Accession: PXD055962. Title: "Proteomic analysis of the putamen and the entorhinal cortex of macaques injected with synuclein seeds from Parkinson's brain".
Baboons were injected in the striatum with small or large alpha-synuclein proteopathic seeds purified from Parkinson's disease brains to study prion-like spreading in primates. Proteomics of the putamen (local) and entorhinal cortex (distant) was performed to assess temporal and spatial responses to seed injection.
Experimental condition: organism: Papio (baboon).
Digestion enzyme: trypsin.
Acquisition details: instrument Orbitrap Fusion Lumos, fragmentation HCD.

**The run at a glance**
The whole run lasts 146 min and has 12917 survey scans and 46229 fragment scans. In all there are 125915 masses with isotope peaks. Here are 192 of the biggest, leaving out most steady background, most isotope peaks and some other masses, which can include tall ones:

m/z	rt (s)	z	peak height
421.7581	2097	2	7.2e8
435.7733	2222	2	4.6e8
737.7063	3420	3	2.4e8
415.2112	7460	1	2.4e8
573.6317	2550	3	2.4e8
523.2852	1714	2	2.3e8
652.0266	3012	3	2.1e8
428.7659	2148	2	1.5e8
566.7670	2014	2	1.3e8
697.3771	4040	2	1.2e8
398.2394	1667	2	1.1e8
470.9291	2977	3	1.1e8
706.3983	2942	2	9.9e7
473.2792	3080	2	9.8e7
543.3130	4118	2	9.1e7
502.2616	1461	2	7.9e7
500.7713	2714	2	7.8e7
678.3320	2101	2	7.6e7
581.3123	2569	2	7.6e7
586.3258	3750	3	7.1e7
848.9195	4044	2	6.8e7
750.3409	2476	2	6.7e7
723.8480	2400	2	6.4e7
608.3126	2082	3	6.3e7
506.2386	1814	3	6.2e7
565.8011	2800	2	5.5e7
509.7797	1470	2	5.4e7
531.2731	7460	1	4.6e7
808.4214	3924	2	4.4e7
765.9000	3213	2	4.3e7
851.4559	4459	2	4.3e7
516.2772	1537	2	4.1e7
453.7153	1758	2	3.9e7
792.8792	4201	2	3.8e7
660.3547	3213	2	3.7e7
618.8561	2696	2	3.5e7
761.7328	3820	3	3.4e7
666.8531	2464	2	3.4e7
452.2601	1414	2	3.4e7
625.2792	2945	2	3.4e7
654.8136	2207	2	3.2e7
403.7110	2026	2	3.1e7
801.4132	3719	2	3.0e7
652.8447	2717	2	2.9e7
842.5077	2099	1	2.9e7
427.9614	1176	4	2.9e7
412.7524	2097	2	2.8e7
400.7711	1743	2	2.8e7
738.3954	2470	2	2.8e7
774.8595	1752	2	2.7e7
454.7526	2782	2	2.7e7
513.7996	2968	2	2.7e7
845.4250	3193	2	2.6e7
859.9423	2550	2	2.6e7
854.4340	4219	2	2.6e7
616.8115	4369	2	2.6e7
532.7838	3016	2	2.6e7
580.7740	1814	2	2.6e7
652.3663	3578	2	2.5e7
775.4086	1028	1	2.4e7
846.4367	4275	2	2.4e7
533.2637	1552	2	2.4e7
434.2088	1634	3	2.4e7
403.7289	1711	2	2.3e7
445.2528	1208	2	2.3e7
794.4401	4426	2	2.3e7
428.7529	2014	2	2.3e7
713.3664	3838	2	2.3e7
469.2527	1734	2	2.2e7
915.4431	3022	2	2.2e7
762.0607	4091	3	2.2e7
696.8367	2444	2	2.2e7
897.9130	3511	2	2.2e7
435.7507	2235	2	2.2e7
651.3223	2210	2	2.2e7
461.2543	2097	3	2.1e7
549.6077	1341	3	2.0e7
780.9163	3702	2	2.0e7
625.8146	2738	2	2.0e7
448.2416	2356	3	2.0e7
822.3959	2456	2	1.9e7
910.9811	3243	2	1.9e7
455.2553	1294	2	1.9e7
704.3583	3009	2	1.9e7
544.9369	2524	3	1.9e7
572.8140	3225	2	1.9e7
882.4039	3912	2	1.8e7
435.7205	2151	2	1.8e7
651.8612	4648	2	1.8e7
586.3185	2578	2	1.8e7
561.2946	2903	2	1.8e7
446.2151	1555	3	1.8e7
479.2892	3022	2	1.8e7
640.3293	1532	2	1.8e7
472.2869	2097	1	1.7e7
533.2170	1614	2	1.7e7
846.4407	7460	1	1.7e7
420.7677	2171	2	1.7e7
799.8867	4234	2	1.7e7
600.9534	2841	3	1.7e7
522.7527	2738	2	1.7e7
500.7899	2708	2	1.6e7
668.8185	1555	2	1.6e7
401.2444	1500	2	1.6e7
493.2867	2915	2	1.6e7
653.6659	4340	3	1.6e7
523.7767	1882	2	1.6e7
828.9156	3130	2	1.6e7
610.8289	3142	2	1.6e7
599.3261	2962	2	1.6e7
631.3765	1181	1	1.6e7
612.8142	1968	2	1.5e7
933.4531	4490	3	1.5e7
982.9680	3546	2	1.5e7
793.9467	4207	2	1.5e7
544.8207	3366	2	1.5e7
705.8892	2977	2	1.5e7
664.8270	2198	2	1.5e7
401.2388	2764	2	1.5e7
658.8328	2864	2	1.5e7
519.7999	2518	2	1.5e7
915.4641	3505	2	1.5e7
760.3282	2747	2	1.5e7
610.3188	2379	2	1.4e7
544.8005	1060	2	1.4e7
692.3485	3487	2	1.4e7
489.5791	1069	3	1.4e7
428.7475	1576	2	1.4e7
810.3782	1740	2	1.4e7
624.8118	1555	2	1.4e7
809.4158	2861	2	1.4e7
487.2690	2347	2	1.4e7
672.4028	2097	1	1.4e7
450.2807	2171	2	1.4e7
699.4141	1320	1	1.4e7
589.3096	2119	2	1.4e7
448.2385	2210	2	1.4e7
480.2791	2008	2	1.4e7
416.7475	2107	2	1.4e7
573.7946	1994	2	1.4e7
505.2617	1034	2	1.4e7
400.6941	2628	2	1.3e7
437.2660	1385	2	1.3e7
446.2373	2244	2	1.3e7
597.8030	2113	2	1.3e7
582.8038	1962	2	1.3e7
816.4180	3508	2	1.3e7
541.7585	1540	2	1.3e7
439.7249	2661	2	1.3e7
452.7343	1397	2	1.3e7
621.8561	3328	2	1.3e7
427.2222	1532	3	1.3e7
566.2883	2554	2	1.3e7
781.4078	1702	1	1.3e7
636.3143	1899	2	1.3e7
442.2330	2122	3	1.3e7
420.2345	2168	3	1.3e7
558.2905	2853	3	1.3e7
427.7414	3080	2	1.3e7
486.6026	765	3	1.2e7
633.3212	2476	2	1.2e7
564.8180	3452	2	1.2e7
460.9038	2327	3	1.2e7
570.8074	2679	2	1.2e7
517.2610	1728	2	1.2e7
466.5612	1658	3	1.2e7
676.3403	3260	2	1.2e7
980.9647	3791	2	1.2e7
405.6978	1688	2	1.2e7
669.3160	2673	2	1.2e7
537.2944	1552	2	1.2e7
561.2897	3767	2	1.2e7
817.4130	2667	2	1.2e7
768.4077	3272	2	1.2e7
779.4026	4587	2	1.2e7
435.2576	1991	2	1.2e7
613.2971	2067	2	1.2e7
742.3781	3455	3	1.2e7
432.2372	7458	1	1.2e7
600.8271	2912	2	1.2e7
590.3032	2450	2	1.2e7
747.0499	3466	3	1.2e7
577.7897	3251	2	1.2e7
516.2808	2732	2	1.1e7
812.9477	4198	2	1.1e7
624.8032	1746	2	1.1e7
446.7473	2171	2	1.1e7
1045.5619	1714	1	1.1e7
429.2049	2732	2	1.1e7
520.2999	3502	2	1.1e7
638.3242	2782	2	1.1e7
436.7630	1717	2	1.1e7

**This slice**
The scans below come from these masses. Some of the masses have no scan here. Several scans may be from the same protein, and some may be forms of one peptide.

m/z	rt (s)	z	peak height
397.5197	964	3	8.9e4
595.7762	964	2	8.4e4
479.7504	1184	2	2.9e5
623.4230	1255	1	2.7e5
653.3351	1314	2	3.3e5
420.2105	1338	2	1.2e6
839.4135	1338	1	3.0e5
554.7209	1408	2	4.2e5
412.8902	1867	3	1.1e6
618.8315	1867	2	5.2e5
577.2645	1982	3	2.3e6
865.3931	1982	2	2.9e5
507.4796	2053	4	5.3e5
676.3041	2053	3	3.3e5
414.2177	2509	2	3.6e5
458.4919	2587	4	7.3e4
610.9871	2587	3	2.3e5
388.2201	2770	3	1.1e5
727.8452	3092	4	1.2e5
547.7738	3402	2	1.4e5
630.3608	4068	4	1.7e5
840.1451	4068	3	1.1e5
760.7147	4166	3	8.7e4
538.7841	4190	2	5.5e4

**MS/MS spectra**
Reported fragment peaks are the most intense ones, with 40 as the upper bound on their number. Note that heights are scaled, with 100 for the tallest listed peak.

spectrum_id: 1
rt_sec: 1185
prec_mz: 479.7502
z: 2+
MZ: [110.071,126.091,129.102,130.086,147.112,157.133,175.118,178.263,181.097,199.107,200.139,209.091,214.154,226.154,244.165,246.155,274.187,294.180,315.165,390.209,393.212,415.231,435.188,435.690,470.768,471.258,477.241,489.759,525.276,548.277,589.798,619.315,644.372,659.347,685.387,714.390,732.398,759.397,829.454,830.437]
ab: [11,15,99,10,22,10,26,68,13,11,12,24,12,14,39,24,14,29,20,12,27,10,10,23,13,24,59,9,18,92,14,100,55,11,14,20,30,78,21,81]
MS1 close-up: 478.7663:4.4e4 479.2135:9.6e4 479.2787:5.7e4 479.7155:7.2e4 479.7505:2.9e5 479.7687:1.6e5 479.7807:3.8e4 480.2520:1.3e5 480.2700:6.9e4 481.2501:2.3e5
Hits:
1) EPIAASTNR: firm, 99%
Protein: Spectrin alpha chain, non-erythrocytic 1 (SPTAN1, A0A2I3M9C3, Papio anubis)
Peak identities:
- y1, 175.118
- a2, 199.107
- b2-H2O, 209.091
- y3, 390.209
- b4-H2O, 393.212
- y8²⁺, 415.231
- y4, 477.241
- y5, 548.277
- y6, 619.315
- y7-H2O, 714.390
- y7, 732.398
- y8, 829.454

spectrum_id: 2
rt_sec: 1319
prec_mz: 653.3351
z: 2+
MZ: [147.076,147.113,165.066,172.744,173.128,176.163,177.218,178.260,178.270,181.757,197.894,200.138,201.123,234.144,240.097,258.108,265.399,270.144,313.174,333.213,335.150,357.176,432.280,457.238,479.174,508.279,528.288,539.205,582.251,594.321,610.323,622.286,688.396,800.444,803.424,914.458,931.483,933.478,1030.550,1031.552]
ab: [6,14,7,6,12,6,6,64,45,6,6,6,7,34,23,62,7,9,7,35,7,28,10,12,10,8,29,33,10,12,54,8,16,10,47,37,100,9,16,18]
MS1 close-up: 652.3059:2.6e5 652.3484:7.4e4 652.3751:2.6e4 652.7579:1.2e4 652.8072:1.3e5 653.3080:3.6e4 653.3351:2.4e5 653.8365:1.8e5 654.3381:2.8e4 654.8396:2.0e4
Hits:
1) SSTVQDQQVVSK: firm, 99%
Protein: Wiskott-Aldrich syndrome protein family member (WASF3, A0A096N954, Papio anubis)
Peak identities:
- a2, 147.076
- y1, 147.113
- internal TV-CO, 173.128
- internal TV, 201.123
- y2, 234.144
- b3-H2O, 258.108
- y3, 333.213
- b4-H2O, 357.176
- y4, 432.280
- y8-H2O²⁺, 457.238
- y6, 688.396
- y7, 803.424
- y8-NH3, 914.458
- y8, 931.483
- y9, 1030.550
- y9 iso1, 1031.552

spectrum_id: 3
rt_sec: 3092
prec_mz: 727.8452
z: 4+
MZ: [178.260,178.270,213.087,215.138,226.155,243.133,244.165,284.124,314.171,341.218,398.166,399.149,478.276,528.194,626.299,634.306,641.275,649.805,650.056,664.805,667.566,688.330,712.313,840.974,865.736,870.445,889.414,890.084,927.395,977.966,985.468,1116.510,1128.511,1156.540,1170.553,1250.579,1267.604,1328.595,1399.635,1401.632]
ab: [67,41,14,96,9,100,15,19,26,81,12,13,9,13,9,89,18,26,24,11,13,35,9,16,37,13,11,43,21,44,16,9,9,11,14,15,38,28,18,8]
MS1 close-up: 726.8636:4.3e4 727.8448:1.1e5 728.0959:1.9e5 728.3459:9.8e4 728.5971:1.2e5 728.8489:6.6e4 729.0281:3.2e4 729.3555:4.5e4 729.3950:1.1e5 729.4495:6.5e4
Hits:
1) LEAPDADELPKAEFDPGQDTYQHPPK: good, 90%
Protein: Aconitate hydratase, mitochondrial (ACO2, A0A096NKA9, Papio anubis)
Peak identities:
- internal PD, 213.087
- a2, 215.138
- y2-H2O, 226.155
- b2, 243.133
- y2, 244.165
- internal APD, 284.124
- b3, 314.171
- y3, 341.218
- internal DPGQ, 398.166
- internal PDAD, 399.149
- y4, 478.276
- internal PDADE, 528.194
- y11²⁺, 634.306
- internal PDADEL, 641.275
- internal PKAEFD, 688.330
- b7, 712.313
- y23³⁺, 865.736
- y7, 870.445
- y24³⁺, 889.414
- y17²⁺, 977.966
- y8, 985.468
- y20²⁺, 1156.540
- y10, 1170.553
- y11-NH3, 1250.579
- y11, 1267.604

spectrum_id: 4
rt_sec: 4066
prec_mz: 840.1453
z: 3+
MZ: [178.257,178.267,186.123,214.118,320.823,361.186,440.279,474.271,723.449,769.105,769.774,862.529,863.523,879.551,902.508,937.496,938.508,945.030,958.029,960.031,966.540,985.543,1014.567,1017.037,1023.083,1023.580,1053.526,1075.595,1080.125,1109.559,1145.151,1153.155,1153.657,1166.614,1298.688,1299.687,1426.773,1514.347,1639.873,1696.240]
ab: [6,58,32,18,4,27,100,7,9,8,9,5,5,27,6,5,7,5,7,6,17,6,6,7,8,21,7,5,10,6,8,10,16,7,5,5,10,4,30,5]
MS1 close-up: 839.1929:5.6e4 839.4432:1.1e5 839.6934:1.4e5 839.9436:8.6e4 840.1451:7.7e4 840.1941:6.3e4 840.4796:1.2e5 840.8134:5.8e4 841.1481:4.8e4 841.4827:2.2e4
Hits:
1) NVFIIGATNRPDIIDPAILRPGR: good, 90%
Protein: Transitional endoplasmic reticulum ATPase (VCP, A0A096P194, Papio anubis)
Peak identities:
- a2, 186.123
- b2, 214.118
- b3, 361.186
- y8²⁺, 440.279
- b4, 474.271
- y21³⁺, 769.105
- y8-NH3, 862.529
- y8, 879.551
- y16²⁺, 902.508
- y18-NH3²⁺, 958.029
- y18²⁺, 966.540
- y19-NH3²⁺, 1014.567
- y19²⁺, 1023.083
- y21²⁺, 1153.155
- y21²⁺ iso1, 1153.657
- b12, 1298.688
- b12 iso1, 1299.687
- b15, 1639.873

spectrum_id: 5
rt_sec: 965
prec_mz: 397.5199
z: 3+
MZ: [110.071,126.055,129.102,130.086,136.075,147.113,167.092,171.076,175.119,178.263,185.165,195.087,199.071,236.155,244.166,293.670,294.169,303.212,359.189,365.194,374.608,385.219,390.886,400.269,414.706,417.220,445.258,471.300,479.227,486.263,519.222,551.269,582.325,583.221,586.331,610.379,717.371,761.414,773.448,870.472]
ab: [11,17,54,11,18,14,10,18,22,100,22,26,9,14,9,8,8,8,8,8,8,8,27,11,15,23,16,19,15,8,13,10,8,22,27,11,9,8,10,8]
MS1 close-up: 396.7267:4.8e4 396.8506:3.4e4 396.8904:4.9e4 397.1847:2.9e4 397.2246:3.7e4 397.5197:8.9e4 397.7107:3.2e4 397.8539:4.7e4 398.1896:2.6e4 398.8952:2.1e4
Hits:
1) ESQEMDARPK: firm, 99%
Protein: Adaptin ear-binding coat-associated protein 1 (NECAP1, A0A096N505, Papio anubis)
Peak identities:
- y1-H2O, 129.102
- y1-NH3, 130.086
- y1, 147.113
- b2-H2O, 199.071
- y4²⁺, 236.155
- y2, 244.166
- y5²⁺, 293.670
- y6²⁺, 359.189
- y3, 400.269
- y7-H2O²⁺, 414.706
- y4, 471.300
- y8-NH3²⁺, 479.227
- y5, 586.331
- y6, 717.371

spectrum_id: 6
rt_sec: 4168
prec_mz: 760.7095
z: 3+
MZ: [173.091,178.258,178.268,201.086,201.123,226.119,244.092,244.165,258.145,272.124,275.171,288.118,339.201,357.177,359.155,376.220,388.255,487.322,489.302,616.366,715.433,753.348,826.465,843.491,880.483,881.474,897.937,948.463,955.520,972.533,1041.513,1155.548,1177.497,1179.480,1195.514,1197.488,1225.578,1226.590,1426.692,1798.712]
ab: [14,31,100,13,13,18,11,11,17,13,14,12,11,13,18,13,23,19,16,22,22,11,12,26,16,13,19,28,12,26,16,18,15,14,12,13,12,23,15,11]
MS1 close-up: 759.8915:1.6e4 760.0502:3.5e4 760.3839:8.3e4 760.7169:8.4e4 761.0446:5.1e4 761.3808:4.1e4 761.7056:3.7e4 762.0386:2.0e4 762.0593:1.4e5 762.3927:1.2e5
Hits:
1) EAALTSEEVGADLEQVEVLQK + a sodium ion in place of a proton (+21.982 Da) (site open): good, 90%
Protein: Spectrin alpha chain, non-erythrocytic 1 (SPTAN1, A0A2I3M9C3, Papio anubis)
Peak identities:
- a2, 173.091
- b2, 201.086
- internal GAD, 244.092
- y4²⁺, 244.165
- y2-NH3, 258.145
- b3, 272.124
- y2, 275.171
- internal EQV, 357.177
- y3, 388.255
- y4, 487.322
- y5, 616.366
- y6, 715.433
- y7-NH3, 826.465
- y7, 843.491
- y16²⁺, 897.937
- y17²⁺, 948.463
- y8, 972.533
- b12-H2O, 1177.497
- b12, 1195.514

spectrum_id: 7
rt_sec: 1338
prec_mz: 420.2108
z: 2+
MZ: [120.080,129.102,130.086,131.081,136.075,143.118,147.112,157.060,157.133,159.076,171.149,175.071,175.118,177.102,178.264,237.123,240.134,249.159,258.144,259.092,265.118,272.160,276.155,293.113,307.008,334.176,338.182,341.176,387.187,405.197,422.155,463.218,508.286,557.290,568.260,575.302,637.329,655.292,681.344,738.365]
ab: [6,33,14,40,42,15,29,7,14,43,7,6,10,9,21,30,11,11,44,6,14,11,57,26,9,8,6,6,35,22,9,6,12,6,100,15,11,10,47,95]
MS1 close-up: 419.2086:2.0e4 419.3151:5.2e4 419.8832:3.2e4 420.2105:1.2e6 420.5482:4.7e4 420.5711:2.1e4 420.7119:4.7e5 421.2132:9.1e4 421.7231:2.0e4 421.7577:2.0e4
Hits:
1) TGLYEEK: firm, 99%
Protein: Calnexin (CANX, A0A096MNZ8, Papio anubis)
Peak identities:
- y1-H2O, 129.102
- y1-NH3, 130.086
- a2, 131.081
- immonium Y, 136.075
- y1, 147.112
- b2, 159.076
- y2-H2O, 258.144
- internal EE, 259.092
- internal YE-CO, 265.118
- b3, 272.160
- y2, 276.155
- internal YE, 293.113
- internal GLY, 334.176
- y5²⁺, 341.176
- y3-H2O, 387.187
- y3, 405.197
- internal YEE, 422.155
- internal GLYE, 463.218
- y4, 568.260
- y5, 681.344
- y6, 738.365

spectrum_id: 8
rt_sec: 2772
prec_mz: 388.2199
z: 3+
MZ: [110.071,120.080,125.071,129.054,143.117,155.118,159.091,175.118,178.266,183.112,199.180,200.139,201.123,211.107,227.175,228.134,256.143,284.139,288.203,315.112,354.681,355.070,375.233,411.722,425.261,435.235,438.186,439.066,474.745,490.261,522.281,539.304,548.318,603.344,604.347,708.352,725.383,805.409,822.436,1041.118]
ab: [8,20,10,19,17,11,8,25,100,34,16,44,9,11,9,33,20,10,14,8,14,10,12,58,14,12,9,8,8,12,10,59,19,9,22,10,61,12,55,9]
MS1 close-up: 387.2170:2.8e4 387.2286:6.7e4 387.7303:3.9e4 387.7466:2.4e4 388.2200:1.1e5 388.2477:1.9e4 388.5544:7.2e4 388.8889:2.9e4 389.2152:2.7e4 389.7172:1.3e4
Hits:
1) LNIPWNHIR: firm, 99%
Protein: L-aminoadipate-semialdehyde dehydrogenase-phosphopantetheinyl transferase (AASDHPPT, A0A8I5N6I4, Papio anubis)
Peak identities:
- immonium H, 110.071
- immonium W, 159.091
- y1, 175.118
- a2, 200.139
- b2-NH3, 211.107
- b2, 228.134
- internal PW-CO, 256.143
- internal PW, 284.139
- y2, 288.203
- y5-NH3²⁺, 354.681
- y6²⁺, 411.722
- y3, 425.261
- internal WNH, 438.186
- y4-NH3, 522.281
- y4, 539.304
- y5-NH3, 708.352
- y5, 725.383
- y6-NH3, 805.409
- y6, 822.436

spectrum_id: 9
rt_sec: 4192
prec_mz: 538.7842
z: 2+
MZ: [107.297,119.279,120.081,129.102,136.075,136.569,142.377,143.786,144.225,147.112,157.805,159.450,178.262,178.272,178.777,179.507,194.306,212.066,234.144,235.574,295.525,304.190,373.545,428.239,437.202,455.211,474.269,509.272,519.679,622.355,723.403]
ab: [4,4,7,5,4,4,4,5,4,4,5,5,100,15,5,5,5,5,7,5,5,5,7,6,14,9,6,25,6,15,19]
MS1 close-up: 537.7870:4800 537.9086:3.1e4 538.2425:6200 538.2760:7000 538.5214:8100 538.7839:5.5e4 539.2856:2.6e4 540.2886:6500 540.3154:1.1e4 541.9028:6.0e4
Hits:
1) [Gln->pyro-Glu]-QELTLFQSK: firm, 99%
Protein: Talin 2 (A0A096NM98, Papio anubis)
Peak identities:
- immonium F, 120.081
- y1-H2O, 129.102
- y1, 147.112
- y2, 234.144
- b4-H2O, 437.202
- b4, 455.211
- y4, 509.272
- y5, 622.355
- y6, 723.403

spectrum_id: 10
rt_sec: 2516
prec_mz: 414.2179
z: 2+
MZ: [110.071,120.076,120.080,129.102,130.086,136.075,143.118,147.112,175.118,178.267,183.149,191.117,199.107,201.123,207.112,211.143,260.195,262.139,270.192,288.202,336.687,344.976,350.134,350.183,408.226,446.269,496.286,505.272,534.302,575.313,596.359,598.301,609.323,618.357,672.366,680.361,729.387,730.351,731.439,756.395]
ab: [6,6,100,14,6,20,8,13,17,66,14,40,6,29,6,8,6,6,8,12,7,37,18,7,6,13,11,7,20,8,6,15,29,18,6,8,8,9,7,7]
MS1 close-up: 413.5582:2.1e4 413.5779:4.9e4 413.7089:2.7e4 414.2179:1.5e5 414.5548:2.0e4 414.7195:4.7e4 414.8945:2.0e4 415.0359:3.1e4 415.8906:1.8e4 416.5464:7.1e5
Hits:
1) AFYDAIK: firm, 99%
Protein: Gamma-aminobutyric acid type B receptor subunit 2 (GABBR2, A0A096P125, Papio anubis)
Peak identities:
- immonium F, 120.080
- y1-H2O, 129.102
- y1-NH3, 130.086
- immonium Y, 136.075
- y1, 147.112
- a2, 191.117
- y2, 260.195
- internal YDA, 350.134
- y4, 446.269
- y5, 609.323
- y6, 756.395

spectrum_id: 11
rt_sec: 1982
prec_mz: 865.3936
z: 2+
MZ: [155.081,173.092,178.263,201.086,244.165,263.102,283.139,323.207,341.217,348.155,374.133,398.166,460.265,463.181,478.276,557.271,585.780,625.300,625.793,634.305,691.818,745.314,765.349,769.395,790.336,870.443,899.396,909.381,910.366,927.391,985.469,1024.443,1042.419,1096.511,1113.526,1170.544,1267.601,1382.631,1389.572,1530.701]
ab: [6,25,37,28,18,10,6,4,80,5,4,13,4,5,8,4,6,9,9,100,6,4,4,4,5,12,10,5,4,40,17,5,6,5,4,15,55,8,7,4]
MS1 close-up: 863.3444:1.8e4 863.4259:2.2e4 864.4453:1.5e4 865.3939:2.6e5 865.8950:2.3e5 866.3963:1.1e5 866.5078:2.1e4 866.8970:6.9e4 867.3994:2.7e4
Relative to scan 3, the neutral mass is about 1178.58 Da lighter. Recurring here: scan 3's y2, y3, y4, y7, y8, y10, y11 and y11²⁺.
Hits:
1) AEFDPGQDTYQHPPK: firm, 99%
Protein: Aconitate hydratase, mitochondrial (ACO2, A0A096NKA9, Papio anubis)
Peak identities:
- internal PG, 155.081
- a2, 173.092
- b2, 201.086
- y2, 244.165
- internal FD, 263.102
- internal PGQ, 283.139
- y3-H2O, 323.207
- y3, 341.217
- b3, 348.155
- internal DPGQ, 398.166
- y4-H2O, 460.265
- b4, 463.181
- y4, 478.276
- y9²⁺, 557.271
- y10²⁺, 585.780
- y11-H2O²⁺, 625.300
- y11-NH3²⁺, 625.793
- y11²⁺, 634.305
- y12²⁺, 691.818
- b7, 745.314
- y13²⁺, 765.349
- y6, 769.395
- y7, 870.443
- y8, 985.469
- y9-NH3, 1096.511
- y9, 1113.526
- y10, 1170.544
- y11, 1267.601
- y12, 1382.631
- b12, 1389.572

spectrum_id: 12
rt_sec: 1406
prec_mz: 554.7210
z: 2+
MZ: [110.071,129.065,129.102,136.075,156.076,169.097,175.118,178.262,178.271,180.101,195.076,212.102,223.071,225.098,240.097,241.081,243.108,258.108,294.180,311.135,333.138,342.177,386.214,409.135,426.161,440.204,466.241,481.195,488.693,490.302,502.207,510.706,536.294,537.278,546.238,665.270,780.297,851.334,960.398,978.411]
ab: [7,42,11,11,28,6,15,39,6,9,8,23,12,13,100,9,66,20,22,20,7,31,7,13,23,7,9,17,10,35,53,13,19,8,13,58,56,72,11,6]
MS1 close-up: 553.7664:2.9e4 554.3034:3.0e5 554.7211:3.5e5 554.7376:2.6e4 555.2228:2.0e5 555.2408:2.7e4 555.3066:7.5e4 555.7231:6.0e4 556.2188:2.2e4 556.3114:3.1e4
Hits:
1) EQADYC[Carbamidomethyl]VSH: firm, 99%
Protein: Spectrin alpha chain, non-erythrocytic 1 (SPTAN1, A0A2I3M9C3, Papio anubis)
Peak identities:
- immonium H, 110.071
- immonium Y, 136.075
- y1, 156.076
- y2-H2O, 225.098
- b2-H2O, 240.097
- b2-NH3, 241.081
- y2, 243.108
- b2, 258.108
- b3-H2O, 311.135
- y5²⁺, 333.138
- y3, 342.177
- b4-H2O, 426.161
- y8-H2O²⁺, 481.195
- y4, 502.207
- y5, 665.270
- y6, 780.297
- y7, 851.334

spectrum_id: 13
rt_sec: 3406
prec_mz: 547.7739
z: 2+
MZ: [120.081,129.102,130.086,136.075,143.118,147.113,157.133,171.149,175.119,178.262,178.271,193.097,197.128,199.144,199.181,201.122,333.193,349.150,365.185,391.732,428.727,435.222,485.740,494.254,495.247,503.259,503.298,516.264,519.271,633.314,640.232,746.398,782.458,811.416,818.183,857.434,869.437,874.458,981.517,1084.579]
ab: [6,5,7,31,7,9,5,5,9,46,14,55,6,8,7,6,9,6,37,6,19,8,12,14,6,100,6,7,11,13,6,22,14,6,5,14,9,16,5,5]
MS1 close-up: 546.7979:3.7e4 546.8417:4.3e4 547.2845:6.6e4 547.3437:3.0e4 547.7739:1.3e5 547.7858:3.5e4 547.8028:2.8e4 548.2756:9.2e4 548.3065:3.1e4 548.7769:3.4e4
Hits:
1) GYQINWWK: firm, 99%
Protein: Neural cell adhesion molecule L1-like protein (CHL1, A0A096N2A7, Papio anubis)
Peak identities:
- y1-H2O, 129.102
- y1-NH3, 130.086
- immonium Y, 136.075
- y1, 147.113
- a2, 193.097
- y2, 333.193
- b3, 349.150
- y3, 519.271
- y4, 633.314
- y5, 746.398
- y6-NH3, 857.434
- y6, 874.458

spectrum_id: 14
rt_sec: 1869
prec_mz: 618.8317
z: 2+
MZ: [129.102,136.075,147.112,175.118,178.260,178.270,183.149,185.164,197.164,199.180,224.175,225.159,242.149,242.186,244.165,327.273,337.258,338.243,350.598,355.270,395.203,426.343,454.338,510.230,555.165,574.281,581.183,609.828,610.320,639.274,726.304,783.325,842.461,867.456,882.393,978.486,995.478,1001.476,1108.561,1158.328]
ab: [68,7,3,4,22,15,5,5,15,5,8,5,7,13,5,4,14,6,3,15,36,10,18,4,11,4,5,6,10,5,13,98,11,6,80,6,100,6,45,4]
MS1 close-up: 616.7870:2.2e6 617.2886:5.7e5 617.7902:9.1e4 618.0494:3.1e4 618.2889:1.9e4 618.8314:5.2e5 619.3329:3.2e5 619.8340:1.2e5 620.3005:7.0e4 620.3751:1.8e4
Hits:
1) KLLVGSEDYGR: firm, 99%
Protein: Spectrin alpha chain, non-erythrocytic 1 (SPTAN1, A0A2I3M9C3, Papio anubis)
Peak identities:
- immonium Y, 136.075
- y1, 175.118
- b2-H2O, 224.175
- b2-NH3, 225.159
- b2, 242.186
- a3, 327.273
- b3-H2O, 337.258
- b3-NH3, 338.243
- b3, 355.270
- y3, 395.203
- a4, 426.343
- b4, 454.338
- y4, 510.230
- prec-H2O²⁺, 609.828
- prec-NH3²⁺, 610.320
- y5, 639.274
- y6, 726.304
- y7, 783.325
- b8, 842.461
- y8, 882.393
- y9, 995.478
- y10, 1108.561

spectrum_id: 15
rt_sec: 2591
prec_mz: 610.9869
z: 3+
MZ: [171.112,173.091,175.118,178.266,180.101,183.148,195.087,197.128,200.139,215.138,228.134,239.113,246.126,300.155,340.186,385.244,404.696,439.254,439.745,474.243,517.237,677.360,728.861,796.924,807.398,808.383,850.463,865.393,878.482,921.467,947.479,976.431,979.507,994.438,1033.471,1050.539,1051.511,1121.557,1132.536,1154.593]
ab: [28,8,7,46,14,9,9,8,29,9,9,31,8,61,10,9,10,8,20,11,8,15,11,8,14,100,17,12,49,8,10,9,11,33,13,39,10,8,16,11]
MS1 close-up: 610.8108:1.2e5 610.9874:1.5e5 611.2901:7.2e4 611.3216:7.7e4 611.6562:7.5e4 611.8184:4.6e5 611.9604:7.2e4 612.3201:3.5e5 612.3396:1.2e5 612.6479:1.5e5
Hits:
1) THPIEVFEPGAEHIVR: good, 90%
Protein: Neural cell adhesion molecule L1-like protein (CHL1, A0A096N2A7, Papio anubis)
Peak identities:
- y1, 175.118
- b2, 239.113
- internal PIE, 340.186
- internal PIEV, 439.254
- y8²⁺, 439.745
- b6, 677.360
- y14²⁺, 796.924
- y8, 878.482
- y10, 1154.593

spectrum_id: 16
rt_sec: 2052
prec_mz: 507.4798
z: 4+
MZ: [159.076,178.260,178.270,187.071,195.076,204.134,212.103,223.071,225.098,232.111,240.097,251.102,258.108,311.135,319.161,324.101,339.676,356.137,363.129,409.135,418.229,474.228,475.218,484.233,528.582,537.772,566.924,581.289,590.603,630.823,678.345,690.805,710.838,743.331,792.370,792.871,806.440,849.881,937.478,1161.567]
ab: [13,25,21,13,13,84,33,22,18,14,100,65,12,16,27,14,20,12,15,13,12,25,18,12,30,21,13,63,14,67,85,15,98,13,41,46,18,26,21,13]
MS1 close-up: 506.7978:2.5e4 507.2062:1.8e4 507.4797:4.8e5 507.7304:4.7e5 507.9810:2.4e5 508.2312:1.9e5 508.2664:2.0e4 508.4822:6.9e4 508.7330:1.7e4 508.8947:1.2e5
Against scan 12, the neutral mass is about 918.46 Da heavier. Shared peaks include that scan's b2. Moved by the same mass, divided by the ion's charge: that scan's y2 to 1161.567 (y10 here), y5²⁺ to 792.370 (y13²⁺ here).
Hits:
1) EQADYC[Carbamidomethyl]VSHMKPYVDGK: firm, 99%
Protein: Spectrin alpha chain, non-erythrocytic 1 (SPTAN1, A0A2I3M9C3, Papio anubis)
Peak identities:
- internal AD-CO, 159.076
- internal AD, 187.071
- y2, 204.134
- internal SH, 225.098
- b2-H2O, 240.097
- b2, 258.108
- b3-H2O, 311.135
- y3, 319.161
- internal YC[Carbamidomethyl], 324.101
- y6²⁺, 339.676
- internal SHM, 356.137
- y4, 418.229
- y12³⁺, 474.228
- y16⁴⁺, 475.218
- internal SHMK, 484.233
- y13³⁺, 528.582
- y9²⁺, 537.772
- y14³⁺, 566.924
- y5, 581.289
- y15³⁺, 590.603
- y11²⁺, 630.823
- y6, 678.345
- y12²⁺, 710.838
- y13²⁺, 792.370
- y13²⁺ iso1, 792.871
- y7, 806.440
- y14²⁺, 849.881
- y8, 937.478
- y10, 1161.567

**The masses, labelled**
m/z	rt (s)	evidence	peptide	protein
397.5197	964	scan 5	ESQEMDARPK	NECAP1
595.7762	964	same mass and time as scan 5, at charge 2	ESQEMDARPK	NECAP1
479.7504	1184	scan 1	EPIAASTNR	SPTAN1
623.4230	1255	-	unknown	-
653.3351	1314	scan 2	SSTVQDQQVVSK	WASF3
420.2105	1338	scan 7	TGLYEEK	CANX
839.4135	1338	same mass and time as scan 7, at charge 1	TGLYEEK	CANX
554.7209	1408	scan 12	EQADYC[Carbamidomethyl]VSH	SPTAN1
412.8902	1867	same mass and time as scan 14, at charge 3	KLLVGSEDYGR	SPTAN1
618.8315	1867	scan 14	KLLVGSEDYGR	SPTAN1
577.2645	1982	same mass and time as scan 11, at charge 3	AEFDPGQDTYQHPPK	ACO2
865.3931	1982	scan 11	AEFDPGQDTYQHPPK	ACO2
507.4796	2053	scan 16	EQADYC[Carbamidomethyl]VSHMKPYVDGK	SPTAN1
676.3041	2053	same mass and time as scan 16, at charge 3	EQADYC[Carbamidomethyl]VSHMKPYVDGK	SPTAN1
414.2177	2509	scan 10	AFYDAIK	GABBR2
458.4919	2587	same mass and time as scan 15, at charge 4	THPIEVFEPGAEHIVR	CHL1
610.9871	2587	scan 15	THPIEVFEPGAEHIVR	CHL1
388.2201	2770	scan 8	LNIPWNHIR	AASDHPPT
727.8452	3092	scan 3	LEAPDADELPKAEFDPGQDTYQHPPK	ACO2
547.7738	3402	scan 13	GYQINWWK	CHL1
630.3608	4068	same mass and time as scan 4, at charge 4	NVFIIGATNRPDIIDPAILRPGR	VCP
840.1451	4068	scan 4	NVFIIGATNRPDIIDPAILRPGR	VCP
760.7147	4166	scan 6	EAALTSEEVGADLEQVEVLQK plus a sodium ion in place of a proton (+21.982 Da), site not determined	SPTAN1
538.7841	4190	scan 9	[Gln->pyro-Glu]-QELTLFQSK	Talin 2 (A0A096NM98)

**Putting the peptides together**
- Scans 1, 6, 12, 14 and 16: 5 peptides of Spectrin alpha chain, non-erythrocytic 1 (SPTAN1, A0A2I3M9C3, Papio anubis). These scans cover residues 940-948, 1247-1267, 1925-1935 and 2577-2593 of its 2613 residues.
- Scans 3 and 11: 2 peptides of Aconitate hydratase, mitochondrial (ACO2, A0A096NKA9, Papio anubis). These scans cover residues 570-595 of its 826 residues.
- Scans 13 and 15: 2 peptides of Neural cell adhesion molecule L1-like protein (CHL1, A0A096N2A7, Papio anubis). These scans cover residues 860-867 and 1048-1063 of its 1225 residues.